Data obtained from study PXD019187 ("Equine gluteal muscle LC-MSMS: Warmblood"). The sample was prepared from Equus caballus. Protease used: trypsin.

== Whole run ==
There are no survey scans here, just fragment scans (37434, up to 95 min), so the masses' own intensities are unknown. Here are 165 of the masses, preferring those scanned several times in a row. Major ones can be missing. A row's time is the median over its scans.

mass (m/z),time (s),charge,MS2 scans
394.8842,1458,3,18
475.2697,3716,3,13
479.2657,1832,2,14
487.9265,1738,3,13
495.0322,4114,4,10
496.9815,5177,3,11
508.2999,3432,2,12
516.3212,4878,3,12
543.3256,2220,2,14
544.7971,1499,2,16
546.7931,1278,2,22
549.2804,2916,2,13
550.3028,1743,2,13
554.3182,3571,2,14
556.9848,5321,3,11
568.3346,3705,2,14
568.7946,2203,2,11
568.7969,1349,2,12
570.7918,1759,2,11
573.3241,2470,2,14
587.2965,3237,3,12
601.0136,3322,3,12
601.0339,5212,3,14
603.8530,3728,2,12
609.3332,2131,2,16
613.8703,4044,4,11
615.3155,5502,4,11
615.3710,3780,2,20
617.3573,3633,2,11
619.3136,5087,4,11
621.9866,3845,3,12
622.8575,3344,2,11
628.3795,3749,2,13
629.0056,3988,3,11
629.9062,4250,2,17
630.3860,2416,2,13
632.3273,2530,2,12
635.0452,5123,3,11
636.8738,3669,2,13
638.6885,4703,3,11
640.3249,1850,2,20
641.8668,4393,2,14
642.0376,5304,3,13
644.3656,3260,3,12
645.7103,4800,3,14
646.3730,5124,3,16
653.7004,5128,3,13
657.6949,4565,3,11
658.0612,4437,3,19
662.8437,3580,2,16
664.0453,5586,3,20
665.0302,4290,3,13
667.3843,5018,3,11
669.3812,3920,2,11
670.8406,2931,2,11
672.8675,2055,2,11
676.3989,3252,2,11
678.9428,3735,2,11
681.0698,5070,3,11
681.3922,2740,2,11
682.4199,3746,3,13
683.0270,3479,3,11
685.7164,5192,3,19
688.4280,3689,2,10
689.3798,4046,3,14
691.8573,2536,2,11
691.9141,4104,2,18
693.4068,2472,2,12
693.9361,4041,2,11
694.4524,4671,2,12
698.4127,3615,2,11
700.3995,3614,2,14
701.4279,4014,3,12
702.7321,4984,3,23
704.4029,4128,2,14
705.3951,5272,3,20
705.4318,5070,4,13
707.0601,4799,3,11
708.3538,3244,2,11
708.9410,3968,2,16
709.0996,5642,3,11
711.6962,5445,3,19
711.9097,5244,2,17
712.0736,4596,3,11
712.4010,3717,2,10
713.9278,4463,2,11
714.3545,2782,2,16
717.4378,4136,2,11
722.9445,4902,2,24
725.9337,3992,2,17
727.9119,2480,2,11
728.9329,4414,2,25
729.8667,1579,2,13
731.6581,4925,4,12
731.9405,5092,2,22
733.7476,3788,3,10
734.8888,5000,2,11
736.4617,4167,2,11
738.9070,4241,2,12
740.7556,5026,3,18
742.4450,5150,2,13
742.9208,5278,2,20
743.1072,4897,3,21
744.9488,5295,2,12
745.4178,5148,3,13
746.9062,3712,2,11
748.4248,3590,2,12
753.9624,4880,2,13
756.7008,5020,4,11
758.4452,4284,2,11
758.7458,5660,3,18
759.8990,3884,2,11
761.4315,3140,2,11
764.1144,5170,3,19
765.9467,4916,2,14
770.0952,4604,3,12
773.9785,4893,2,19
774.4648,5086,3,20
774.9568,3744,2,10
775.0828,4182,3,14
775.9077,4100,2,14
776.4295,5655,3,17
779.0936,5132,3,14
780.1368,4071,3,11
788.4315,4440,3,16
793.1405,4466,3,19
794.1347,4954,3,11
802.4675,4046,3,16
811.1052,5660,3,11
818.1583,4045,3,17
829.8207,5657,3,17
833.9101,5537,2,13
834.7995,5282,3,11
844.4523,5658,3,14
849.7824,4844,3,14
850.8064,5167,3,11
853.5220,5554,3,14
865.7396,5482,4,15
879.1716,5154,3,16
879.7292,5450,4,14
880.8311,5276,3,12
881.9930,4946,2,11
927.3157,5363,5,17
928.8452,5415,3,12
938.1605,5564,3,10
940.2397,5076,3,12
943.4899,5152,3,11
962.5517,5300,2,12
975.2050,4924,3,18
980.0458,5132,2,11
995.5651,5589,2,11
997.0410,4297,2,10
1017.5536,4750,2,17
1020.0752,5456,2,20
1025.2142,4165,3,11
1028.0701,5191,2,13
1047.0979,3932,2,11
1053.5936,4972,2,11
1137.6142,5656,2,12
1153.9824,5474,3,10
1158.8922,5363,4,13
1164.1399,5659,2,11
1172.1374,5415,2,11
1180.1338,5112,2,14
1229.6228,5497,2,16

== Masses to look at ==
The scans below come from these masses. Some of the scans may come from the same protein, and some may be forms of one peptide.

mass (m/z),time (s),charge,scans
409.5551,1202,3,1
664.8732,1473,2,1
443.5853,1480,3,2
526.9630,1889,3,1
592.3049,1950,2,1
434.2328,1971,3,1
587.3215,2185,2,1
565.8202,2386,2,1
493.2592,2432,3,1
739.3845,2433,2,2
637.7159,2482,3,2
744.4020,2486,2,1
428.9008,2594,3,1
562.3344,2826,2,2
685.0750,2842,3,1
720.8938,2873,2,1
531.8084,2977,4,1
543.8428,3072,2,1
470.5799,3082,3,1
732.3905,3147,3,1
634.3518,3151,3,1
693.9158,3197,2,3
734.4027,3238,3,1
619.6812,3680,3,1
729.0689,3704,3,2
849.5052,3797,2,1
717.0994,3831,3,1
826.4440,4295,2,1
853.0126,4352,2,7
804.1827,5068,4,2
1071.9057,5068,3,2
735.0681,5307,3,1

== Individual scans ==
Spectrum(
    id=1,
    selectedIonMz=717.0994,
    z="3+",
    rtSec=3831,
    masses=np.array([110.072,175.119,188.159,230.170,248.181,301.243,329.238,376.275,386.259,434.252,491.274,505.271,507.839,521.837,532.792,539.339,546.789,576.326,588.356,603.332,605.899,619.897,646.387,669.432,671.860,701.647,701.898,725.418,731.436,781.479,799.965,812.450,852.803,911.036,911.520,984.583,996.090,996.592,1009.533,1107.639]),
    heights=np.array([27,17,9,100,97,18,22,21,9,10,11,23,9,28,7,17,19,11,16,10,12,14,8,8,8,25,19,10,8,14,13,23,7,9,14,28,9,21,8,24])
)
Interpreted peaks: 376.275 -> y(1); 539.339 -> y(2); 725.418 -> y(3); 812.450 -> y(4); 911.520 -> y(5); 1107.639 -> y(7); 781.479 -> y(9)(2+); 911.036 -> y(12)(2+); 329.238 -> b(1); 588.356 -> b(4); 521.837 -> b(6)(2+); 619.897 -> b(8)(2+); 669.432 -> b(9)(2+); 301.243 -> a(1); 230.170 -> tag ion
Possible identities:
1. [TMT6plex]-VTGTPK[TMT6plex]PVVSWYK[TMT6plex] (prob. 0.99)
Protein: Obscurin (OBSCN, F6WQX2)

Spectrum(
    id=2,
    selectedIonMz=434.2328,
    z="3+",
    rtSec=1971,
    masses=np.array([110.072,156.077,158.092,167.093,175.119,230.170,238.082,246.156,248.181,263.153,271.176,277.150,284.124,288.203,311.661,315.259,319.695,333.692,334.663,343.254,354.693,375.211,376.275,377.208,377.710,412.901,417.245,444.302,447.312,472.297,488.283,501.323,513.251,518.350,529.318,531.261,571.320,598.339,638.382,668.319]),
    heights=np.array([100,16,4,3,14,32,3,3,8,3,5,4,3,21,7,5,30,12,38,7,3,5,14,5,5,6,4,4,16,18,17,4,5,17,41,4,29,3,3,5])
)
Interpreted peaks: 175.119 -> y(1); 288.203 -> y(2); 417.245 -> y(3); 488.283 -> y(4); 343.254 -> b(1); 472.297 -> b(2); 529.318 -> b(3); 333.692 -> b(4)(2+); 158.092 -> y(1)-NH3; 271.176 -> y(2)-NH3; 571.320 -> y(5)-CH4SO; 315.259 -> a(1); 444.302 -> a(2); 501.323 -> a(3); 412.901 -> precursor-CH4SO(3+); 110.072 -> H immonium; 230.170 -> tag ion
Possible identities:
1. [TMT6plex]-LEGHM[Oxidation]AELR (prob. 0.99)
Protein: Obscurin (OBSCN, F6WQX2)

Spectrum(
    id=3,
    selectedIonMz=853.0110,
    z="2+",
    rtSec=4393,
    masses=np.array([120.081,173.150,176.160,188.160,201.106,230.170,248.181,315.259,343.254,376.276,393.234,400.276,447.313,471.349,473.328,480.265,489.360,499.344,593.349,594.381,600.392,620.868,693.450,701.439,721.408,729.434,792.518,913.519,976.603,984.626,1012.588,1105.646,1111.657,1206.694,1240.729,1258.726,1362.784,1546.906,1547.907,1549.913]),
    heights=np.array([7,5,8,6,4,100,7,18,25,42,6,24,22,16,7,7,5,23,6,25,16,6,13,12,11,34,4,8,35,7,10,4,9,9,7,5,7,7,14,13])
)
Interpreted peaks: 376.276 -> y(1); 447.313 -> y(2); 594.381 -> y(3); 693.450 -> y(4); 792.518 -> y(5); 976.603 -> y(7); 1105.646 -> y(8); 1206.694 -> y(9); 1362.784 -> y(11); 343.254 -> b(1); 400.276 -> b(2); 499.344 -> b(3); 600.392 -> b(4); 729.434 -> b(5); 913.519 -> b(7); 1012.588 -> b(8); 1111.657 -> b(9); 1258.726 -> b(10); 315.259 -> a(1); 471.349 -> a(3); 701.439 -> a(5); 120.081 -> F immonium; 230.170 -> tag ion
Possible identities:
1. [TMT6plex]-LGVTEPSVVFAK[TMT6plex] (prob. 0.99)
Protein: Obscurin (OBSCN, F6WQX2)

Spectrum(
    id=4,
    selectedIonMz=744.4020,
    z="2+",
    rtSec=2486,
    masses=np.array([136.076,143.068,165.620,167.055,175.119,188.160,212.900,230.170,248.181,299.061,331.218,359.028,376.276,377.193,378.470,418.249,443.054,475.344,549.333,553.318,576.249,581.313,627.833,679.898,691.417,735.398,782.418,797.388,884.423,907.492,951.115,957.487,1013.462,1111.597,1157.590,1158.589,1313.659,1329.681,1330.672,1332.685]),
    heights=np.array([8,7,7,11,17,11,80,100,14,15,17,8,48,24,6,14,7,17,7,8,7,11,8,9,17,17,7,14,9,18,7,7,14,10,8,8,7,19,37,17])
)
Interpreted peaks: 376.276 -> y(1); 475.344 -> y(2); 691.417 -> y(4); 907.492 -> y(6); 1157.590 -> y(8); 331.218 -> b(1); 418.249 -> b(2); 581.313 -> b(3); 797.388 -> b(5); 884.423 -> b(6); 1013.462 -> b(7); 553.318 -> a(3); 735.398 -> precursor-H2O(2+); 136.076 -> Y immonium; 230.170 -> tag ion; 1158.589 -> y(8) isotope
Possible identities:
1. [TMT6plex]-TSYSESEVK[TMT6plex] (prob. 0.99)
Protein: Obscurin (OBSCN, F6WQX2)

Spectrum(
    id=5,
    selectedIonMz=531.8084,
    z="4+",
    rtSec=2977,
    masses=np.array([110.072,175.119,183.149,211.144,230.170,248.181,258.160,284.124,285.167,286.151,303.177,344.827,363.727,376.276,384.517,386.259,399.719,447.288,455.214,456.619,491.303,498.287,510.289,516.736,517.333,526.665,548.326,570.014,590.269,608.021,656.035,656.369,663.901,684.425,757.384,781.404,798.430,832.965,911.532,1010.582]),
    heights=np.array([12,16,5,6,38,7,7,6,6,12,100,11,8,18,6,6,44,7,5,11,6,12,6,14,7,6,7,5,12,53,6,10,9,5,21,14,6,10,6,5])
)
Interpreted peaks: 175.119 -> y(1); 303.177 -> y(2); 757.384 -> y(6); 663.901 -> y(9)(2+); 258.160 -> b(2)(2+); 798.430 -> b(5); 399.719 -> b(5)(2+); 1010.582 -> b(7); 684.425 -> b(8)(2+); 456.619 -> b(8)(3+); 526.665 -> b(10)(3+); 608.021 -> b(12)(3+); 285.167 -> y(2)-H2O; 286.151 -> y(2)-NH3; 498.287 -> b(2)-NH3; 781.404 -> b(5)-NH3; 183.149 -> int. PL-CO; 211.144 -> int. PL; 284.124 -> int. PAD; 455.214 -> int. PLED; 230.170 -> tag ion
Possible identities:
1. [TMT6plex]-ERPADIVK[TMT6plex]PLEDQR (prob. 0.99)
Protein: Obscurin (OBSCN, F6WQX2)

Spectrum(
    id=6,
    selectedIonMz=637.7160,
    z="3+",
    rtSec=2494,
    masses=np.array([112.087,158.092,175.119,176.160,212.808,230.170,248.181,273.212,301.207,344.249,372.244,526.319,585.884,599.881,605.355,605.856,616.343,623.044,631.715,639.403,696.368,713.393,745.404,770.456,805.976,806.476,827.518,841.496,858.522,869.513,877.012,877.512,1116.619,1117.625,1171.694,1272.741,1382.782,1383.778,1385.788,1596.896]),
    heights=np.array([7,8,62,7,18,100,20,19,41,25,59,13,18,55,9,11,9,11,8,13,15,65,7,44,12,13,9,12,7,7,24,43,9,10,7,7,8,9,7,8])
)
Interpreted peaks: 175.119 -> y(1); 616.343 -> y(6); 713.393 -> y(7); 1171.694 -> y(9); 1272.741 -> y(10); 770.456 -> y(13)(2+); 805.976 -> y(14)(2+); 301.207 -> b(1); 372.244 -> b(2); 526.319 -> b(4); 639.403 -> b(5); 841.496 -> b(7); 599.881 -> b(8)(2+); 158.092 -> y(1)-NH3; 696.368 -> y(7)-NH3; 273.212 -> a(1); 344.249 -> a(2); 631.715 -> precursor-H2O(3+); 827.518 -> int. PGLTTK[TMT6plex]; 112.087 -> R-NH3 immonium; 230.170 -> tag ion; 806.476 -> y(14)(2+) isotope
Possible identities:
1. [TMT6plex]-AAPGLTTK[TMT6plex]PPTTAAR (prob. 0.99)
Protein: Obscurin (OBSCN, F6WQX2)

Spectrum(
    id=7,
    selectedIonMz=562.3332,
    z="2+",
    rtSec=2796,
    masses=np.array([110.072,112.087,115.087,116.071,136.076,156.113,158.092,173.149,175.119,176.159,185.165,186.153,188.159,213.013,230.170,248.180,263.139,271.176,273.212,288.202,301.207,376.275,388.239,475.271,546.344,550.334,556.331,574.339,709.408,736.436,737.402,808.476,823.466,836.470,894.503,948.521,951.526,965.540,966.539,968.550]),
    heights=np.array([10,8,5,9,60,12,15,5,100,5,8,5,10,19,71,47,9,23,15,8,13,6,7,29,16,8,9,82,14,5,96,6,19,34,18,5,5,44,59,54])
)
Interpreted peaks: 175.119 -> y(1); 288.202 -> y(2); 550.334 -> y(4); 736.436 -> y(6); 823.466 -> y(7); 301.207 -> b(1); 388.239 -> b(2); 475.271 -> b(3); 574.339 -> b(4); 737.402 -> b(5); 836.470 -> b(6); 158.092 -> y(1)-NH3; 271.176 -> y(2)-NH3; 556.331 -> b(4)-H2O; 273.212 -> a(1); 546.344 -> a(4); 709.408 -> a(5); 808.476 -> a(6); 263.139 -> int. VY; 112.087 -> R-NH3 immonium; 136.076 -> Y immonium; 230.170 -> tag ion
Possible identities:
1. [TMT6plex]-ASSVYVIR (prob. 0.99)
Protein: Obscurin (OBSCN, F6WQX2)

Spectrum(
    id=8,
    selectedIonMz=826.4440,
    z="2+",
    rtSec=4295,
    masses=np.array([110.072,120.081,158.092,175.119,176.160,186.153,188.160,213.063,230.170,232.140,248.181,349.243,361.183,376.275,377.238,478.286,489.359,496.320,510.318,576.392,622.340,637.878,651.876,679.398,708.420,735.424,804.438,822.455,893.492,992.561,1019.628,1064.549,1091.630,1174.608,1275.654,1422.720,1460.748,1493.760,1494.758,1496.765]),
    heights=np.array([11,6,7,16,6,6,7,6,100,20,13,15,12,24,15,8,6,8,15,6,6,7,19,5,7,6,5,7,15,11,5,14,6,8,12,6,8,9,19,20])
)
Interpreted peaks: 175.119 -> y(1); 232.140 -> y(2); 361.183 -> y(3); 1174.608 -> y(12); 1275.654 -> y(13); 377.238 -> b(1); 478.286 -> b(2); 622.340 -> b(4); 735.424 -> b(5); 822.455 -> b(6); 893.492 -> b(7); 992.561 -> b(8); 1091.630 -> b(9); 158.092 -> y(1)-NH3; 804.438 -> b(6)-H2O; 349.243 -> a(1); 120.081 -> F immonium; 230.170 -> tag ion
Possible identities:
1. [TMT6plex]-FTSGLSAVVAEEGR (prob. 0.99)
Protein: Obscurin (OBSCN, F6WQX2)

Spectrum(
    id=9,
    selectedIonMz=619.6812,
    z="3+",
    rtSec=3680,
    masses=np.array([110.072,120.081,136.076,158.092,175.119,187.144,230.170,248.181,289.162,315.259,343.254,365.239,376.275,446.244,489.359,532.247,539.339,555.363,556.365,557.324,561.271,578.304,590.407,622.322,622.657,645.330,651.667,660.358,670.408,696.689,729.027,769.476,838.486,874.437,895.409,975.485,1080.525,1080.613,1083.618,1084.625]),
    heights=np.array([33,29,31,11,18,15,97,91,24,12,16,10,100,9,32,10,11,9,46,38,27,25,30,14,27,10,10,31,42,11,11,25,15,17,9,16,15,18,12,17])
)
Interpreted peaks: 175.119 -> y(1); 289.162 -> y(3); 532.247 -> y(5); 645.330 -> y(6); 874.437 -> y(9); 975.485 -> y(10); 557.324 -> b(3); 670.408 -> b(4); 769.476 -> b(5); 158.092 -> y(1)-NH3; 230.170 -> tag ion
Possible identities:
1. [TMT6plex]-QAQLVITGATLQDGGR (prob. 0.99)
Protein: Obscurin (OBSCN, F6WQX2)

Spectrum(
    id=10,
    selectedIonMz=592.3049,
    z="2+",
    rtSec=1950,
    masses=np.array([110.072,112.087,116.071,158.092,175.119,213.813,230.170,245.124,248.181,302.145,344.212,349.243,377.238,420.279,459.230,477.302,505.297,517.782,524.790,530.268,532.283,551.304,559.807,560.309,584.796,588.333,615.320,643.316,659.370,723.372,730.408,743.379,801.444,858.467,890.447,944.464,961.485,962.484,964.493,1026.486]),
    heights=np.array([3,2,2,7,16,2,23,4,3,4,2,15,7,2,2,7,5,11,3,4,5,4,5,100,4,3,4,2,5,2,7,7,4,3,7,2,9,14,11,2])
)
Interpreted peaks: 175.119 -> y(1); 532.283 -> y(6); 377.238 -> b(1); 505.297 -> b(2); 723.372 -> b(4); 158.092 -> y(1)-NH3; 245.124 -> y(2)-NH3; 302.145 -> y(3)-NH3; 615.320 -> y(7)-CH4SO; 743.379 -> y(8)-CH4SO; 588.333 -> b(3)-CH4SO; 659.370 -> b(4)-CH4SO; 730.408 -> b(5)-CH4SO; 801.444 -> b(6)-CH4SO; 858.467 -> b(7)-CH4SO; 349.243 -> a(1); 477.302 -> a(2); 560.309 -> precursor-CH4SO(2+); 112.087 -> R-NH3 immonium; 230.170 -> tag ion
Possible identities:
1. [TMT6plex]-FQM[Oxidation]AAAGSR (prob. 0.99)
Protein: Obscurin (OBSCN, F6WQX2)

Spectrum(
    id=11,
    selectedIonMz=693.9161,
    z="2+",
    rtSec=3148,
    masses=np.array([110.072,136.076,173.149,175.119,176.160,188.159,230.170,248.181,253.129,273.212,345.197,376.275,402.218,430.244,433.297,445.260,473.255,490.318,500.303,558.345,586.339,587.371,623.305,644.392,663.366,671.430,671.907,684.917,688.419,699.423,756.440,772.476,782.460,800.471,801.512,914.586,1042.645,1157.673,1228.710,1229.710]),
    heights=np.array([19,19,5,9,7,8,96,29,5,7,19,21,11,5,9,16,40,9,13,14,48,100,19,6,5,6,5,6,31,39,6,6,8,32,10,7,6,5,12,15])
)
Interpreted peaks: 376.275 -> y(1); 433.297 -> y(2); 490.318 -> y(3); 587.371 -> y(4); 688.419 -> y(5); 914.586 -> y(7); 1042.645 -> y(9); 345.197 -> b(1); 402.218 -> b(2); 473.255 -> b(3); 586.339 -> b(4); 699.423 -> b(5); 800.471 -> b(6); 782.460 -> b(6)-H2O; 445.260 -> a(3); 558.345 -> a(4); 671.430 -> a(5); 772.476 -> a(6); 684.917 -> precursor-H2O(2+); 230.170 -> tag ion
Possible identities:
1. [TMT6plex]-DGALLTPGGK[TMT6plex] (prob. 0.99)
Protein: Obscurin (OBSCN, F6WQX2)

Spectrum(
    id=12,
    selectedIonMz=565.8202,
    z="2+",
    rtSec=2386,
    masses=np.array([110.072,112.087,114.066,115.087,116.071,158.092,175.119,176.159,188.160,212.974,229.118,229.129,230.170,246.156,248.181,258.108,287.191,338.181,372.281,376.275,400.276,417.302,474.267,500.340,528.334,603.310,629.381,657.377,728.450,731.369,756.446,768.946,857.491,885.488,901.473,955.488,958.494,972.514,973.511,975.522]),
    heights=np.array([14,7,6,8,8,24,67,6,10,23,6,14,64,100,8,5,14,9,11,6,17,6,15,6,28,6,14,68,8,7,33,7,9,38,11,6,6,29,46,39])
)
Interpreted peaks: 175.119 -> y(1); 246.156 -> y(2); 474.267 -> y(4); 603.310 -> y(5); 731.369 -> y(6); 287.191 -> b(1); 400.276 -> b(2); 528.334 -> b(3); 657.377 -> b(4); 756.446 -> b(5); 885.488 -> b(6); 158.092 -> y(1)-NH3; 229.129 -> y(2)-NH3; 372.281 -> a(2); 500.340 -> a(3); 629.381 -> a(4); 728.450 -> a(5); 857.491 -> a(6); 229.118 -> int. EV; 258.108 -> int. QE; 112.087 -> R-NH3 immonium; 230.170 -> tag ion
Possible identities:
1. [TMT6plex]-GLQEVEAR (prob. 0.99)
Protein: Obscurin (OBSCN, F6WQX2)

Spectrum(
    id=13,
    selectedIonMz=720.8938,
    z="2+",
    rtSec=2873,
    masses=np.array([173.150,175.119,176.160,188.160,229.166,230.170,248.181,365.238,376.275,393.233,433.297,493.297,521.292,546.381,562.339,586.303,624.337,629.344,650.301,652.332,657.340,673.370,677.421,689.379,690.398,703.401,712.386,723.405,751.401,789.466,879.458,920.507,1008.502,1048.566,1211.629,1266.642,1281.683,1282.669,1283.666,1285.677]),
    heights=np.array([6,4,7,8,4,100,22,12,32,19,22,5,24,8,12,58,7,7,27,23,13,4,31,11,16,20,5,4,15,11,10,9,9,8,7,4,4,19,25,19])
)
Interpreted peaks: 376.275 -> y(1); 433.297 -> y(2); 562.339 -> y(3); 690.398 -> y(4); 789.466 -> y(5); 920.507 -> y(6); 1048.566 -> y(7); 393.233 -> b(1); 521.292 -> b(2); 652.332 -> b(3); 751.401 -> b(4); 879.458 -> b(5); 1008.502 -> b(6); 673.370 -> y(4)-NH3; 365.238 -> a(1); 493.297 -> a(2); 624.337 -> a(3); 723.405 -> a(4); 712.386 -> precursor-NH3(2+); 230.170 -> tag ion
Possible identities:
1. [TMT6plex]-YQMVQEGK[TMT6plex] (prob. 0.99)
Protein: Obscurin (OBSCN, F6WQX2)

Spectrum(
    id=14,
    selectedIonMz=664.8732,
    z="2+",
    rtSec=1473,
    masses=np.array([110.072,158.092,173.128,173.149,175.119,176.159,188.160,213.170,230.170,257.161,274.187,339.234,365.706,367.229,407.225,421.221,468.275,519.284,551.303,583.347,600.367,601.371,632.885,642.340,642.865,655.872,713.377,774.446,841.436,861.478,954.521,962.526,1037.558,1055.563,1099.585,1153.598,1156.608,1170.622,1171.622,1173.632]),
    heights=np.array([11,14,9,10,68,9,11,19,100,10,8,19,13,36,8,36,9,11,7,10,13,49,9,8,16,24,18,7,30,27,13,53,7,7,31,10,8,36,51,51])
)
Interpreted peaks: 175.119 -> y(1); 274.187 -> y(2); 774.446 -> y(7); 861.478 -> y(8); 962.526 -> y(9); 367.229 -> b(1); 468.275 -> b(2); 642.340 -> b(4); 713.377 -> b(5); 841.436 -> b(6); 421.221 -> b(6)(2+); 954.521 -> b(7); 1055.563 -> b(8); 158.092 -> y(1)-NH3; 257.161 -> y(2)-NH3; 1037.558 -> b(8)-H2O; 519.284 -> b(8)-H2O(2+); 339.234 -> a(1); 655.872 -> precursor-H2O(2+); 110.072 -> H immonium; 230.170 -> tag ion
Possible identities:
1. [TMT6plex]-HTSSAQLTVR (prob. 0.99)
Protein: Obscurin (OBSCN, F6WQX2)

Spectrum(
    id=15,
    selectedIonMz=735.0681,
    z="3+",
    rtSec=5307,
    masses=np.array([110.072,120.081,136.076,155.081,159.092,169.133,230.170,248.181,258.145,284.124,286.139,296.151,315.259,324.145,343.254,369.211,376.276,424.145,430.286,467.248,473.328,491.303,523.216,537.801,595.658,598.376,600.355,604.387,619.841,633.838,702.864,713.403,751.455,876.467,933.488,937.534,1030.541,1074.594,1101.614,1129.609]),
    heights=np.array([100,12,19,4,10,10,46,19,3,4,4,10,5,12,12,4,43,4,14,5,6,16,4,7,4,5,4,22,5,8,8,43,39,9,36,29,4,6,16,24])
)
Interpreted peaks: 376.276 -> y(1); 491.303 -> y(2); 604.387 -> y(3); 751.455 -> y(4); 937.534 -> y(5); 1074.594 -> y(6); 537.801 -> y(6)(2+); 343.254 -> b(1); 430.286 -> b(2); 598.376 -> b(4); 713.403 -> b(5); 876.467 -> b(6); 933.488 -> b(7); 1030.541 -> b(8); 1129.609 -> b(9); 633.838 -> b(10)(2+); 315.259 -> a(1); 1101.614 -> a(9); 155.081 -> int. GP; 284.124 -> int. PAD; 296.151 -> int. HW-CO; 324.145 -> int. HW; 110.072 -> H immonium; 120.081 -> F immonium; 136.076 -> Y immonium; 159.092 -> W immonium; 230.170 -> tag ion
Possible identities:
1. [TMT6plex]-ISPADYGPVHWFLDK[TMT6plex] (prob. 0.99)
Protein: Obscurin (OBSCN, F6WQX2)

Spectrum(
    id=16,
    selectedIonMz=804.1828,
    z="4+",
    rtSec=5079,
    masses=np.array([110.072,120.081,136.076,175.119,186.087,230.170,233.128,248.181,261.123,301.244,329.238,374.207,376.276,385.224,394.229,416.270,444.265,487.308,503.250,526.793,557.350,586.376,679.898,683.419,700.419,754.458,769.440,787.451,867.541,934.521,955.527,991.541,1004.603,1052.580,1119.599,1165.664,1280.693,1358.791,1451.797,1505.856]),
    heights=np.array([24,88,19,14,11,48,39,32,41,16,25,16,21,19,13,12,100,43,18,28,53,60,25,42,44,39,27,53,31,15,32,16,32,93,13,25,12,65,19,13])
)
Interpreted peaks: 175.119 -> y(1); 683.419 -> y(6); 754.458 -> y(7); 867.541 -> y(8); 1004.603 -> y(9); 1358.791 -> y(13); 679.898 -> y(13)(2+); 1505.856 -> y(14); 329.238 -> b(1); 416.270 -> b(2); 487.308 -> b(3); 586.376 -> b(4); 700.419 -> b(5); 787.451 -> b(6); 934.521 -> b(7); 991.541 -> b(8); 1119.599 -> b(9); 769.440 -> b(6)-H2O; 301.244 -> a(1); 186.087 -> int. GQ; 233.128 -> int. PY-CO; 261.123 -> int. PY; 374.207 -> int. PYL; 503.250 -> int. PYLE; 110.072 -> H immonium; 120.081 -> F immonium; 136.076 -> Y immonium; 230.170 -> tag ion
Possible identities:
1. [TMT6plex]-VSAVNSFGQSPYLEFPGTVHLAPQLAVR (prob. 0.99)
Protein: Obscurin (OBSCN, F6WQX2)
Further peaks fit a co-eluting peptide: [TMT6plex]-VDLPPGFMFK[TMT6plex], 2+, precursor 804.96. Ions: 376.276 -> y(1); 444.265 -> b(2); 557.350 -> b(3); 955.527 -> y(6); 1052.580 -> y(7); 1165.664 -> y(8); 1280.693 -> y(9)

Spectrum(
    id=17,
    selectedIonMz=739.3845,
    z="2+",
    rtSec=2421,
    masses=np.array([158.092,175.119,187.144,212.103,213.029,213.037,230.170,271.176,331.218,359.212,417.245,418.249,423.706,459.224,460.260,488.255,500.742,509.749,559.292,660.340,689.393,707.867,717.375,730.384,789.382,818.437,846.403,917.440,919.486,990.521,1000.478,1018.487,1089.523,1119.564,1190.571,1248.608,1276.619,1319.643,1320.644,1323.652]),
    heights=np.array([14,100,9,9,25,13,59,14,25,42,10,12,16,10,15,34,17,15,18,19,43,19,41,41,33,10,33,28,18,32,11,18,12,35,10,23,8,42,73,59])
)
Interpreted peaks: 175.119 -> y(1); 689.393 -> y(7); 818.437 -> y(8); 919.486 -> y(9); 990.521 -> y(10); 1119.564 -> y(11); 359.212 -> b(1); 488.255 -> b(2); 559.292 -> b(3); 660.340 -> b(4); 789.382 -> b(5); 846.403 -> b(6); 917.440 -> b(7); 1018.487 -> b(8); 1089.523 -> b(9); 1190.571 -> b(10); 158.092 -> y(1)-NH3; 271.176 -> y(2)-NH3; 1000.478 -> b(8)-H2O; 331.218 -> a(1); 730.384 -> precursor-H2O(2+); 230.170 -> tag ion
Possible identities:
1. [TMT6plex]-EEATEGATATLR (prob. 0.99)
Protein: Obscurin (OBSCN, F6WQX2)

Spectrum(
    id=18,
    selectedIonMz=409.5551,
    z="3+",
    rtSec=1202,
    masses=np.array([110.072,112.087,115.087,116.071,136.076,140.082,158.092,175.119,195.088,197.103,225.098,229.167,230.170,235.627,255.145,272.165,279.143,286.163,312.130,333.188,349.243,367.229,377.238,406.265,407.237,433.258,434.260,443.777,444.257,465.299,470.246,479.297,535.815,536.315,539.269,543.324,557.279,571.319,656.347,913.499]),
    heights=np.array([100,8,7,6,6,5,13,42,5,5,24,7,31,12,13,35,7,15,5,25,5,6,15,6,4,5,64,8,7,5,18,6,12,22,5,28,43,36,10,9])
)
Interpreted peaks: 175.119 -> y(1); 333.188 -> y(3); 470.246 -> y(4); 235.627 -> y(4)(2+); 557.279 -> y(5); 279.143 -> y(5)(2+); 656.347 -> y(6); 377.238 -> b(1); 434.260 -> b(2); 571.319 -> b(3); 286.163 -> b(3)(2+); 158.092 -> y(1)-NH3; 539.269 -> y(5)-H2O; 349.243 -> a(1); 406.265 -> a(2); 543.324 -> a(3); 195.088 -> int. GH; 197.103 -> int. SH-CO; 225.098 -> int. SH; 312.130 -> int. SHS; 110.072 -> H immonium; 112.087 -> R-NH3 immonium; 230.170 -> tag ion
Possible identities:
1. [TMT6plex]-FGHVSHSAR (prob. 0.99)
Protein: Obscurin (OBSCN, F6WQX2)

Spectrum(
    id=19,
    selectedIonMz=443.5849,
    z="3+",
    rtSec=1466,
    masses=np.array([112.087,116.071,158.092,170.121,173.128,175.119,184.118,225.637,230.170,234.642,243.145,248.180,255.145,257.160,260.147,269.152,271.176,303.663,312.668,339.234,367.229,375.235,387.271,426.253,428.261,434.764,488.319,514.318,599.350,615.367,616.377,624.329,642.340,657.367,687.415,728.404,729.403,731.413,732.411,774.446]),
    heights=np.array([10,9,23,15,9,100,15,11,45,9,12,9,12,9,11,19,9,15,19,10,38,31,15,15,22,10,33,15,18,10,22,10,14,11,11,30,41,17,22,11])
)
Same neutral mass as scan 14, at another charge and at about the same time. Shared peaks include that scan's b(1), b(4), y(1) and y(7).
Interpreted peaks: 175.119 -> y(1); 375.235 -> y(3); 488.319 -> y(4); 616.377 -> y(5); 687.415 -> y(6); 774.446 -> y(7); 367.229 -> b(1); 184.118 -> b(1)(2+); 234.642 -> b(2)(2+); 642.340 -> b(4); 158.092 -> y(1)-NH3; 257.160 -> y(2)-NH3; 599.350 -> y(5)-NH3; 225.637 -> b(2)-H2O(2+); 269.152 -> b(3)-H2O(2+); 624.329 -> b(4)-H2O; 312.668 -> b(4)-H2O(2+); 339.234 -> a(1); 112.087 -> R-NH3 immonium; 230.170 -> tag ion
Possible identities:
1. [TMT6plex]-HTSSAQLTVR (prob. 0.99)
Protein: Obscurin (OBSCN, F6WQX2)

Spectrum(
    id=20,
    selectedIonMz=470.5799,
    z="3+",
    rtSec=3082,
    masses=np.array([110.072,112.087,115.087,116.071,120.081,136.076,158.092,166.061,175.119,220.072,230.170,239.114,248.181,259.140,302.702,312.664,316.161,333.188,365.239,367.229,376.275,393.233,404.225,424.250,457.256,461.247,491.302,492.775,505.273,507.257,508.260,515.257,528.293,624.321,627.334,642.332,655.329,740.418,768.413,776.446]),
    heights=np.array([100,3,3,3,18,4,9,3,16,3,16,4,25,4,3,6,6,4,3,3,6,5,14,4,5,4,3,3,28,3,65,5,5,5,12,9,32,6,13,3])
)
Interpreted peaks: 175.119 -> y(1); 333.188 -> y(3); 404.225 -> y(4); 505.273 -> y(5); 642.332 -> y(6); 393.233 -> b(1); 508.260 -> b(2); 655.329 -> b(3); 768.413 -> b(4); 158.092 -> y(1)-NH3; 259.140 -> y(2)-NH3; 316.161 -> y(3)-NH3; 624.321 -> y(6)-H2O; 312.664 -> y(6)-H2O(2+); 365.239 -> a(1); 627.334 -> a(3); 740.418 -> a(4); 239.114 -> int. HT; 110.072 -> H immonium; 112.087 -> R-NH3 immonium; 120.081 -> F immonium; 136.076 -> Y immonium; 230.170 -> tag ion
Possible identities:
1. [TMT6plex]-YDFLHTAGTR (prob. 0.99)
Protein: Obscurin (OBSCN, F6WQX2)

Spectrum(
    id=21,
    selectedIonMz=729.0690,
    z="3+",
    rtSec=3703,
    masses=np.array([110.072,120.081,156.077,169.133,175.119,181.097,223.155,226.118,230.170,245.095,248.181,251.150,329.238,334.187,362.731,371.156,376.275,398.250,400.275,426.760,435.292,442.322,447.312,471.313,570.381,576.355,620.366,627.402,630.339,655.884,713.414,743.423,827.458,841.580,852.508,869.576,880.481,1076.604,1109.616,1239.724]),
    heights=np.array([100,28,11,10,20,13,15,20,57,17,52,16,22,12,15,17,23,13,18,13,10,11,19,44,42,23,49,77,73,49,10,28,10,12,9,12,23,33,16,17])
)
Interpreted peaks: 175.119 -> y(1); 630.339 -> y(5); 743.423 -> y(6); 880.481 -> y(7); 1076.604 -> y(9); 329.238 -> b(1); 400.275 -> b(2); 471.313 -> b(3); 570.381 -> b(4); 627.402 -> b(5); 852.508 -> b(8); 1109.616 -> b(11); 223.155 -> int. HL-CO; 226.118 -> int. PQ; 251.150 -> int. HL; 334.187 -> int. PVH; 110.072 -> H immonium; 230.170 -> tag ion
Possible identities:
1. [TMT6plex]-VAAVGPAGAGEPVHLPQMVR (prob. 0.99)
Protein: Obscurin (OBSCN, F6WQX2)

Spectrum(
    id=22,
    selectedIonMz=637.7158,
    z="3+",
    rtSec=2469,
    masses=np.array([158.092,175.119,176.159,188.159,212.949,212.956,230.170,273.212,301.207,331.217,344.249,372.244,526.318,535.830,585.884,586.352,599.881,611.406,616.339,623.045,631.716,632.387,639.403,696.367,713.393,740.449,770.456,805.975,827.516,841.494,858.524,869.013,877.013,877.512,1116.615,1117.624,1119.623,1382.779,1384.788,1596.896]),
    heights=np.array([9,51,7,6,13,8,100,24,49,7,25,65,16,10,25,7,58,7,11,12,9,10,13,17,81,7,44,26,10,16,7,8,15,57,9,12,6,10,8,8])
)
The same precursor as scan 6 and at about the same time. The peaks in common include that scan's b(5), b(7), b(8)(2+), y(1), y(6), y(7), y(13)(2+) and y(14)(2+).
Interpreted peaks: 175.119 -> y(1); 616.339 -> y(6); 713.393 -> y(7); 535.830 -> y(8)(2+); 586.352 -> y(9)(2+); 770.456 -> y(13)(2+); 805.975 -> y(14)(2+); 301.207 -> b(1); 372.244 -> b(2); 526.318 -> b(4); 639.403 -> b(5); 740.449 -> b(6); 841.494 -> b(7); 599.881 -> b(8)(2+); 869.013 -> b(14)(2+); 158.092 -> y(1)-NH3; 696.367 -> y(7)-NH3; 273.212 -> a(1); 344.249 -> a(2); 611.406 -> a(5); 631.716 -> precursor-H2O(3+); 827.516 -> int. PGLTTK[TMT6plex]; 230.170 -> tag ion
Possible identities:
1. [TMT6plex]-AAPGLTTK[TMT6plex]PPTTAAR (prob. 0.99)
Protein: Obscurin (OBSCN, F6WQX2)

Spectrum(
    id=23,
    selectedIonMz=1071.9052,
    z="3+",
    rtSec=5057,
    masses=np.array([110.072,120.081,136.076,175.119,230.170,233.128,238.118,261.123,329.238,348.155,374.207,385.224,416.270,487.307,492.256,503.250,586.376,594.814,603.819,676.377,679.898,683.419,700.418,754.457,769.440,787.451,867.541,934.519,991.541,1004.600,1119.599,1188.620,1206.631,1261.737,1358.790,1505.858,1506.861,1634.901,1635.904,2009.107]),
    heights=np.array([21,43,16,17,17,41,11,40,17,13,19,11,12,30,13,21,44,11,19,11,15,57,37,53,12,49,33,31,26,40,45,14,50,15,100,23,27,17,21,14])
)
The same neutral mass as scan 16, at another charge and at about the same time. The peaks in common include that scan's y(1), y(6), y(7), y(8), y(9), y(13), y(13)(2+) and y(14).
Interpreted peaks: 175.119 -> y(1); 683.419 -> y(6); 754.457 -> y(7); 867.541 -> y(8); 1004.600 -> y(9); 1261.737 -> y(12); 1358.790 -> y(13); 679.898 -> y(13)(2+); 1505.858 -> y(14); 1634.901 -> y(15); 329.238 -> b(1); 416.270 -> b(2); 487.307 -> b(3); 586.376 -> b(4); 700.418 -> b(5); 787.451 -> b(6); 934.519 -> b(7); 991.541 -> b(8); 1119.599 -> b(9); 1206.631 -> b(10); 769.440 -> b(6)-H2O; 1188.620 -> b(10)-H2O; 233.128 -> int. PY-CO; 261.123 -> int. PY; 348.155 -> int. SPY; 374.207 -> int. PYL; 492.256 -> int. PGTVH; 503.250 -> int. PYLE; 110.072 -> H immonium; 120.081 -> F immonium; 136.076 -> Y immonium; 230.170 -> tag ion; 1506.861 -> y(14) isotope; 1635.904 -> y(15) isotope
Possible identities:
1. [TMT6plex]-VSAVNSFGQSPYLEFPGTVHLAPQLAVR (prob. 0.99)
Protein: Obscurin (OBSCN, F6WQX2)

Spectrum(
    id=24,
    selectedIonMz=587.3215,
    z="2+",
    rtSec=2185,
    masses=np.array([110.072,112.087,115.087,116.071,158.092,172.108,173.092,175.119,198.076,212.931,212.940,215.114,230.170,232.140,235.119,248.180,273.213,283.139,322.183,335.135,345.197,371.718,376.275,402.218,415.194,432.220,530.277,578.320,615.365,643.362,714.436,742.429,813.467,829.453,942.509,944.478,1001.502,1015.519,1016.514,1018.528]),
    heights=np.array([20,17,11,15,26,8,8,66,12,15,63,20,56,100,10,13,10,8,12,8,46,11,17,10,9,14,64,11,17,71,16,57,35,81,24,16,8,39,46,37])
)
Interpreted peaks: 175.119 -> y(1); 232.140 -> y(2); 432.220 -> y(4); 829.453 -> y(8); 345.197 -> b(1); 402.218 -> b(2); 530.277 -> b(3); 643.362 -> b(4); 742.429 -> b(5); 813.467 -> b(6); 942.509 -> b(7); 158.092 -> y(1)-NH3; 215.114 -> y(2)-NH3; 415.194 -> y(4)-NH3; 615.365 -> a(4); 714.436 -> a(5); 578.320 -> precursor-H2O(2+); 112.087 -> R-NH3 immonium; 230.170 -> tag ion
Possible identities:
1. [TMT6plex]-DGQLVAEGR (prob. 0.99)
Protein: Obscurin (OBSCN, F6WQX2)

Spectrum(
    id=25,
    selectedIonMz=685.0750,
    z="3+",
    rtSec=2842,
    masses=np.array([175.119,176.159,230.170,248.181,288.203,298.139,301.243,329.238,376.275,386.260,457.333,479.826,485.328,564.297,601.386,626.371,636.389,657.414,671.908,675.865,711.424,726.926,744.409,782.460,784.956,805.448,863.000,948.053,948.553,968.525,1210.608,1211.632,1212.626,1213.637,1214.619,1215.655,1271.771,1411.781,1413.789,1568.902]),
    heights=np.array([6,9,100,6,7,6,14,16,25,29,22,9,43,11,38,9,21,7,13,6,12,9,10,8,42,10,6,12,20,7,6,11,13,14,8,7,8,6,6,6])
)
Interpreted peaks: 376.275 -> y(1); 601.386 -> y(3); 479.826 -> y(4)(2+); 1271.771 -> y(7); 636.389 -> y(7)(2+); 671.908 -> y(8)(2+); 1568.902 -> y(10); 784.956 -> y(10)(2+); 863.000 -> y(12)(2+); 329.238 -> b(1); 386.260 -> b(2); 485.328 -> b(3); 711.424 -> b(5); 782.460 -> b(6); 726.926 -> b(10)(2+); 301.243 -> a(1); 457.333 -> a(3); 298.139 -> int. PEA; 230.170 -> tag ion
Possible identities:
1. [TMT6plex]-VGVPEAPSEK[TMT6plex]PQK[TMT6plex] (prob. 0.99)
Protein: Obscurin (OBSCN, F6WQX2)

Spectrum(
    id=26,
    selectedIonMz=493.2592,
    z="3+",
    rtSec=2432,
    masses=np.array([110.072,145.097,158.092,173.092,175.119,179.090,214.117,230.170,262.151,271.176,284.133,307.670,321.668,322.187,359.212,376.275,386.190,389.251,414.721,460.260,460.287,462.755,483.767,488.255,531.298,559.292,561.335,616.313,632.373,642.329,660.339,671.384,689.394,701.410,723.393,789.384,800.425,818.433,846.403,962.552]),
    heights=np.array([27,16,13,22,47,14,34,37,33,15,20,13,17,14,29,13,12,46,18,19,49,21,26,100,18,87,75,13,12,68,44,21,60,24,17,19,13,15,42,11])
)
The same neutral mass as scan 17, in a different charge state and at about the same time. Recurring here: that scan's b(2), b(3), b(4), b(5), b(6), y(1), y(7) and y(8).
Interpreted peaks: 175.119 -> y(1); 389.251 -> y(3); 460.287 -> y(4); 561.335 -> y(5); 632.373 -> y(6); 689.394 -> y(7); 818.433 -> y(8); 359.212 -> b(1); 488.255 -> b(2); 559.292 -> b(3); 660.339 -> b(4); 789.384 -> b(5); 846.403 -> b(6); 158.092 -> y(1)-NH3; 271.176 -> y(2)-NH3; 671.384 -> y(7)-H2O; 800.425 -> y(8)-H2O; 642.329 -> b(4)-H2O; 531.298 -> a(3); 145.097 -> int. AT-CO; 173.092 -> int. AT; 230.170 -> tag ion
Possible identities:
1. [TMT6plex]-EEATEGATATLR (prob. 0.99)
Protein: Obscurin (OBSCN, F6WQX2)

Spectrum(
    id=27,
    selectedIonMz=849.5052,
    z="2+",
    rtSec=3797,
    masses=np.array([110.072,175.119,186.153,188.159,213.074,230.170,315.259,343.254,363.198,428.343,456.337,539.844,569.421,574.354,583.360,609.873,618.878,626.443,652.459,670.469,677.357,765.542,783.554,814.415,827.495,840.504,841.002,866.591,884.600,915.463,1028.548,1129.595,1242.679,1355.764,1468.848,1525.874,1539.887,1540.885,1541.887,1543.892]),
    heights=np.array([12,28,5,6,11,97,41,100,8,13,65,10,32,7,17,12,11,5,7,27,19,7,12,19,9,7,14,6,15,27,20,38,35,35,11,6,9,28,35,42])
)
Interpreted peaks: 175.119 -> y(1); 363.198 -> y(3); 677.357 -> y(7); 814.415 -> y(8); 915.463 -> y(9); 1028.548 -> y(10); 1129.595 -> y(11); 1242.679 -> y(12); 1355.764 -> y(13); 343.254 -> b(1); 456.337 -> b(2); 569.421 -> b(3); 670.469 -> b(4); 783.554 -> b(5); 884.600 -> b(6); 539.844 -> b(8)(2+); 583.360 -> b(9)(2+); 618.878 -> b(10)(2+); 652.459 -> b(4)-H2O; 765.542 -> b(5)-H2O; 866.591 -> b(6)-H2O; 574.354 -> b(9)-H2O(2+); 609.873 -> b(10)-H2O(2+); 315.259 -> a(1); 428.343 -> a(2); 840.504 -> precursor-H2O(2+); 841.002 -> precursor-NH3(2+); 110.072 -> H immonium; 230.170 -> tag ion
Possible identities:
1. [TMT6plex]-LILTLTHGSAVSTR (prob. 0.99)
Protein: Heart-type fatty acid-binding protein (FABP3, Q9XSI5)

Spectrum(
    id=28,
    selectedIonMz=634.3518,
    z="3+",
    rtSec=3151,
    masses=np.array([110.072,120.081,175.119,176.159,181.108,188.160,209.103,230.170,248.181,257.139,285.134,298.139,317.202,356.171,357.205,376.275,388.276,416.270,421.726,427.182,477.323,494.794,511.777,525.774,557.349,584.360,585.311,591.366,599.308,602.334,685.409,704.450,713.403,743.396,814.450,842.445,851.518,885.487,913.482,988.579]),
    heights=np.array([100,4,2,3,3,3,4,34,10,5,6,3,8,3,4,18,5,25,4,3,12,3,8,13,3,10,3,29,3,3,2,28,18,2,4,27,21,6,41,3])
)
Interpreted peaks: 376.275 -> y(1); 477.323 -> y(2); 591.366 -> y(3); 704.450 -> y(4); 851.518 -> y(5); 988.579 -> y(6); 494.794 -> y(6)(2+); 743.396 -> y(11)(2+); 317.202 -> b(1); 416.270 -> b(2); 584.360 -> b(4); 713.403 -> b(5); 842.445 -> b(6); 913.482 -> b(7); 525.774 -> b(8)(2+); 599.308 -> b(9)(2+); 388.276 -> a(2); 685.409 -> a(5); 814.450 -> a(6); 885.487 -> a(7); 181.108 -> int. AH-CO; 209.103 -> int. AH; 257.139 -> int. HF-CO; 285.134 -> int. HF; 298.139 -> int. PAE; 356.171 -> int. AHF; 427.182 -> int. PAEE; 110.072 -> H immonium; 120.081 -> F immonium; 230.170 -> tag ion
Possible identities:
1. [TMT6plex]-SVPAEEAHFINTK[TMT6plex] (prob. 0.99)
Protein: Obscurin (OBSCN, F6WQX2)

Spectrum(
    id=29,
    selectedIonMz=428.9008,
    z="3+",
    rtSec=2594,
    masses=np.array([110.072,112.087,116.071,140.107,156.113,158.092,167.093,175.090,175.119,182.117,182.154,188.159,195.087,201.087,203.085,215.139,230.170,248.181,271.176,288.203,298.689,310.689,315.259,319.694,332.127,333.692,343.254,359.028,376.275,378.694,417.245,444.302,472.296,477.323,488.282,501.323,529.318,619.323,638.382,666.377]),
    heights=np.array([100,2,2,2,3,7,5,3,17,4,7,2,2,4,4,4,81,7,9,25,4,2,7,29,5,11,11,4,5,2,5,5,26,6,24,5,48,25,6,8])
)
Compared with scan 2, the neutral mass is about 16.00 Da lighter. Shared peaks include scan 2's b(1), b(2), b(3), b(4)(2+), y(1), y(2), y(3) and y(4).
Interpreted peaks: 175.119 -> y(1); 288.203 -> y(2); 417.245 -> y(3); 488.282 -> y(4); 619.323 -> y(5); 378.694 -> y(6)(2+); 343.254 -> b(1); 472.296 -> b(2); 529.318 -> b(3); 666.377 -> b(4); 333.692 -> b(4)(2+); 158.092 -> y(1)-NH3; 271.176 -> y(2)-NH3; 315.259 -> a(1); 444.302 -> a(2); 501.323 -> a(3); 638.382 -> a(4); 167.093 -> int. GH-CO; 175.090 -> int. MA-CO; 195.087 -> int. GH; 201.087 -> int. AE; 203.085 -> int. MA; 332.127 -> int. MAE; 110.072 -> H immonium; 112.087 -> R-NH3 immonium; 230.170 -> tag ion
Possible identities:
1. [TMT6plex]-LEGHMAELR (prob. 0.99)
Protein: Obscurin (OBSCN, F6WQX2)

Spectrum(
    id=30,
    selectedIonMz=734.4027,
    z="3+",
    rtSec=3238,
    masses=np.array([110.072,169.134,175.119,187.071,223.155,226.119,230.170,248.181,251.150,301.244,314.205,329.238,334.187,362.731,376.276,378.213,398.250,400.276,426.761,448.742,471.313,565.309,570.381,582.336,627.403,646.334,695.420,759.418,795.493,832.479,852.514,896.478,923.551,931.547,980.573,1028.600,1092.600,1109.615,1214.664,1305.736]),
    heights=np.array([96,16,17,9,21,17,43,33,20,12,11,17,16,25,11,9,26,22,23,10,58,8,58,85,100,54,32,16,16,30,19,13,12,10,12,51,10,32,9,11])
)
Against scan 21, this peptide measures about 16.00 Da heavier. Shared peaks include scan 21's b(1), b(2), b(3), b(4), b(5), b(8), b(11) and y(1). Moved by the same mass: scan 21's y(5) to 646.334, y(6) to 759.418, y(7) to 896.478, y(9) to 1092.600.
Interpreted peaks: 175.119 -> y(1); 646.334 -> y(5); 759.418 -> y(6); 896.478 -> y(7); 448.742 -> y(7)(2+); 1092.600 -> y(9); 329.238 -> b(1); 400.276 -> b(2); 471.313 -> b(3); 570.381 -> b(4); 627.403 -> b(5); 795.493 -> b(7); 852.514 -> b(8); 923.551 -> b(9); 980.573 -> b(10); 1109.615 -> b(11); 1305.736 -> b(13); 582.336 -> y(5)-CH4SO; 695.420 -> y(6)-CH4SO; 832.479 -> y(7)-CH4SO; 931.547 -> y(8)-CH4SO; 1028.600 -> y(9)-CH4SO; 1214.664 -> y(11)-CH4SO; 301.244 -> a(1); 187.071 -> int. GE; 223.155 -> int. HL-CO; 226.119 -> int. PQ; 251.150 -> int. HL; 334.187 -> int. PVH; 110.072 -> H immonium; 230.170 -> tag ion
Possible identities:
1. [TMT6plex]-VAAVGPAGAGEPVHLPQM[Oxidation]VR (prob. 0.99)
Protein: Obscurin (OBSCN, F6WQX2)

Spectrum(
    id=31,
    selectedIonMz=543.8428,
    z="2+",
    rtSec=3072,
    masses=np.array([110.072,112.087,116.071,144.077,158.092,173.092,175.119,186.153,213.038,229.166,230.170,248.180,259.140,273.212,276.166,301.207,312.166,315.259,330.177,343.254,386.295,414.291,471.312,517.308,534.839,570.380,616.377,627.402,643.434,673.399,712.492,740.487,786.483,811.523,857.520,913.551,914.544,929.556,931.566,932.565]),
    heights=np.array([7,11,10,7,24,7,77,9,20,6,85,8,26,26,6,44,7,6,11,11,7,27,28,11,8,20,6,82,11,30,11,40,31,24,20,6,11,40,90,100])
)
Interpreted peaks: 175.119 -> y(1); 276.166 -> y(2); 517.308 -> y(5); 616.377 -> y(6); 673.399 -> y(7); 786.483 -> y(8); 301.207 -> b(1); 414.291 -> b(2); 471.312 -> b(3); 570.380 -> b(4); 627.402 -> b(5); 740.487 -> b(6); 811.523 -> b(7); 158.092 -> y(1)-NH3; 259.140 -> y(2)-NH3; 330.177 -> y(3)-NH3; 273.212 -> a(1); 386.295 -> a(2); 712.492 -> a(6); 534.839 -> precursor-H2O(2+); 173.092 -> int. AT; 112.087 -> R-NH3 immonium; 230.170 -> tag ion
Possible identities:
1. [TMT6plex]-ALGVGLATR (prob. 0.99)
Protein: a variant or close relative of Heart-type fatty acid-binding protein (FABP3, Q9XSI5)

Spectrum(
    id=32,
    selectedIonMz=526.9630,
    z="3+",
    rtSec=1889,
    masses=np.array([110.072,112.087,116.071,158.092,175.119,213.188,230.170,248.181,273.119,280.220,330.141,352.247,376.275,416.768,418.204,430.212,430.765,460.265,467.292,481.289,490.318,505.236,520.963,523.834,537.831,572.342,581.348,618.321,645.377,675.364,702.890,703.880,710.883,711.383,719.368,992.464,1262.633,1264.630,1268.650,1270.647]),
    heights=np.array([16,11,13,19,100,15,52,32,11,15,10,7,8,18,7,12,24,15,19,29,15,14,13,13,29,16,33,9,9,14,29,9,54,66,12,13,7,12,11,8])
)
Interpreted peaks: 175.119 -> y(1); 418.204 -> y(4); 505.236 -> y(5); 618.321 -> y(6); 719.368 -> y(7); 992.464 -> y(10); 430.765 -> b(4)(2+); 481.289 -> b(5)(2+); 537.831 -> b(6)(2+); 581.348 -> b(7)(2+); 645.377 -> b(9)(2+); 702.890 -> b(10)(2+); 158.092 -> y(1)-NH3; 273.119 -> y(2)-NH3; 330.141 -> y(3)-NH3; 572.342 -> b(7)-H2O(2+); 520.963 -> precursor-H2O(3+); 112.087 -> R-NH3 immonium; 230.170 -> tag ion
Possible identities:
1. [TMT6plex]-K[TMT6plex]GSETLSAGDR (prob. 0.99)
Protein: Obscurin (OBSCN, F6WQX2)

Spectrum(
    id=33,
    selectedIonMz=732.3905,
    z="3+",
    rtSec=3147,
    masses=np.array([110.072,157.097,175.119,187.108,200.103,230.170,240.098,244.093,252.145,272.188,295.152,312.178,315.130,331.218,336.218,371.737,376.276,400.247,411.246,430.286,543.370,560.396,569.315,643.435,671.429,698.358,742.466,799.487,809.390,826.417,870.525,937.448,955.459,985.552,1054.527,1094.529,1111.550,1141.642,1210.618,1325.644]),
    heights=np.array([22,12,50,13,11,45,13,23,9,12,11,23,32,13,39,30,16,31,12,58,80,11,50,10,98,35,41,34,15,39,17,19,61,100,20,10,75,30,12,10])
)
Interpreted peaks: 175.119 -> y(1); 312.178 -> y(2); 411.246 -> y(3); 569.315 -> y(5); 698.358 -> y(6); 826.417 -> y(7); 955.459 -> y(8); 1054.527 -> y(9); 1111.550 -> y(10); 1210.618 -> y(11); 1325.644 -> y(12); 331.218 -> b(1); 430.286 -> b(2); 543.370 -> b(3); 671.429 -> b(4); 742.466 -> b(5); 799.487 -> b(6); 870.525 -> b(7); 985.552 -> b(8); 1141.642 -> b(10); 295.152 -> y(2)-NH3; 809.390 -> y(7)-NH3; 937.448 -> y(8)-H2O; 1094.529 -> y(10)-NH3; 643.435 -> a(4); 157.097 -> int. VG; 200.103 -> int. QA; 244.093 -> int. GAD; 315.130 -> int. QEG; 110.072 -> H immonium; 230.170 -> tag ion
Possible identities:
1. [TMT6plex]-TVLQAGADVGVEQEGTVHR (prob. 0.99)
Protein: Obscurin (OBSCN, F6WQX2)

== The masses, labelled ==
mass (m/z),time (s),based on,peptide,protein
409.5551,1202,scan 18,[TMT6plex]-FGHVSHSAR,OBSCN
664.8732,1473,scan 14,[TMT6plex]-HTSSAQLTVR,OBSCN
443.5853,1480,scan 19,[TMT6plex]-HTSSAQLTVR,OBSCN
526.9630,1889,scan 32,[TMT6plex]-K[TMT6plex]GSETLSAGDR,OBSCN
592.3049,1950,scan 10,[TMT6plex]-FQM[Oxidation]AAAGSR,OBSCN
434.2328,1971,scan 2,[TMT6plex]-LEGHM[Oxidation]AELR,OBSCN
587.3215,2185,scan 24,[TMT6plex]-DGQLVAEGR,OBSCN
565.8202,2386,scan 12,[TMT6plex]-GLQEVEAR,OBSCN
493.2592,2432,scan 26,[TMT6plex]-EEATEGATATLR,OBSCN
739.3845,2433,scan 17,[TMT6plex]-EEATEGATATLR,OBSCN
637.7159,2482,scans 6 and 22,[TMT6plex]-AAPGLTTK[TMT6plex]PPTTAAR,OBSCN
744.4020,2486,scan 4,[TMT6plex]-TSYSESEVK[TMT6plex],OBSCN
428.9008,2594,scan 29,[TMT6plex]-LEGHMAELR,OBSCN
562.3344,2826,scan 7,[TMT6plex]-ASSVYVIR,OBSCN
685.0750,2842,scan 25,[TMT6plex]-VGVPEAPSEK[TMT6plex]PQK[TMT6plex],OBSCN
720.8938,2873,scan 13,[TMT6plex]-YQMVQEGK[TMT6plex],OBSCN
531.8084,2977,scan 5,[TMT6plex]-ERPADIVK[TMT6plex]PLEDQR,OBSCN
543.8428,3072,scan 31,[TMT6plex]-ALGVGLATR,a variant or close relative of FABP3
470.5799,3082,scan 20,[TMT6plex]-YDFLHTAGTR,OBSCN
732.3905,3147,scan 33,[TMT6plex]-TVLQAGADVGVEQEGTVHR,OBSCN
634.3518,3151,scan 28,[TMT6plex]-SVPAEEAHFINTK[TMT6plex],OBSCN
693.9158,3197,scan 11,[TMT6plex]-DGALLTPGGK[TMT6plex],OBSCN
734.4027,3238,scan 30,[TMT6plex]-VAAVGPAGAGEPVHLPQM[Oxidation]VR,OBSCN
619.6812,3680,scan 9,[TMT6plex]-QAQLVITGATLQDGGR,OBSCN
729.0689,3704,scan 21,[TMT6plex]-VAAVGPAGAGEPVHLPQMVR,OBSCN
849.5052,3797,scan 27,[TMT6plex]-LILTLTHGSAVSTR,FABP3
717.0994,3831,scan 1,[TMT6plex]-VTGTPK[TMT6plex]PVVSWYK[TMT6plex],OBSCN
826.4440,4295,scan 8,[TMT6plex]-FTSGLSAVVAEEGR,OBSCN
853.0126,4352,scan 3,[TMT6plex]-LGVTEPSVVFAK[TMT6plex],OBSCN
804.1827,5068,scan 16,[TMT6plex]-VSAVNSFGQSPYLEFPGTVHLAPQLAVR,OBSCN
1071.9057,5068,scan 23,[TMT6plex]-VSAVNSFGQSPYLEFPGTVHLAPQLAVR,OBSCN
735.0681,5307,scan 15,[TMT6plex]-ISPADYGPVHWFLDK[TMT6plex],OBSCN

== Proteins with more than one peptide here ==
- Scans 1, 2, 3, 4, 5, 6, 7, 8, 9, 10, 11, 12, 13, 14, 15, 16, 17, 18, 19, 20, 21, 22, 23, 24, 25, 26, 28, 29, 30, 32 and 33: 25 peptides of Obscurin (OBSCN, F6WQX2). These scans cover residues 272-280, 587-614, 651-658, 697-711, 1154-1165, 1945-1953, 1992-2005, 2173-2180, 2562-2580, 2663-2671, 2837-2846, 2969-2982, 3173-3187, 3294-3309, 3604-3615, 4508-4518, 5049-5056, 5261-5270, 5620-5639, 5857-5869, 5999-6007, 7060-7072, 7167-7176, 7751-7763 and 8770-8778 of its 8977 residues.
- Scans 27 and 31: 2 peptides of Heart-type fatty acid-binding protein (FABP3, Q9XSI5) or of its close relatives.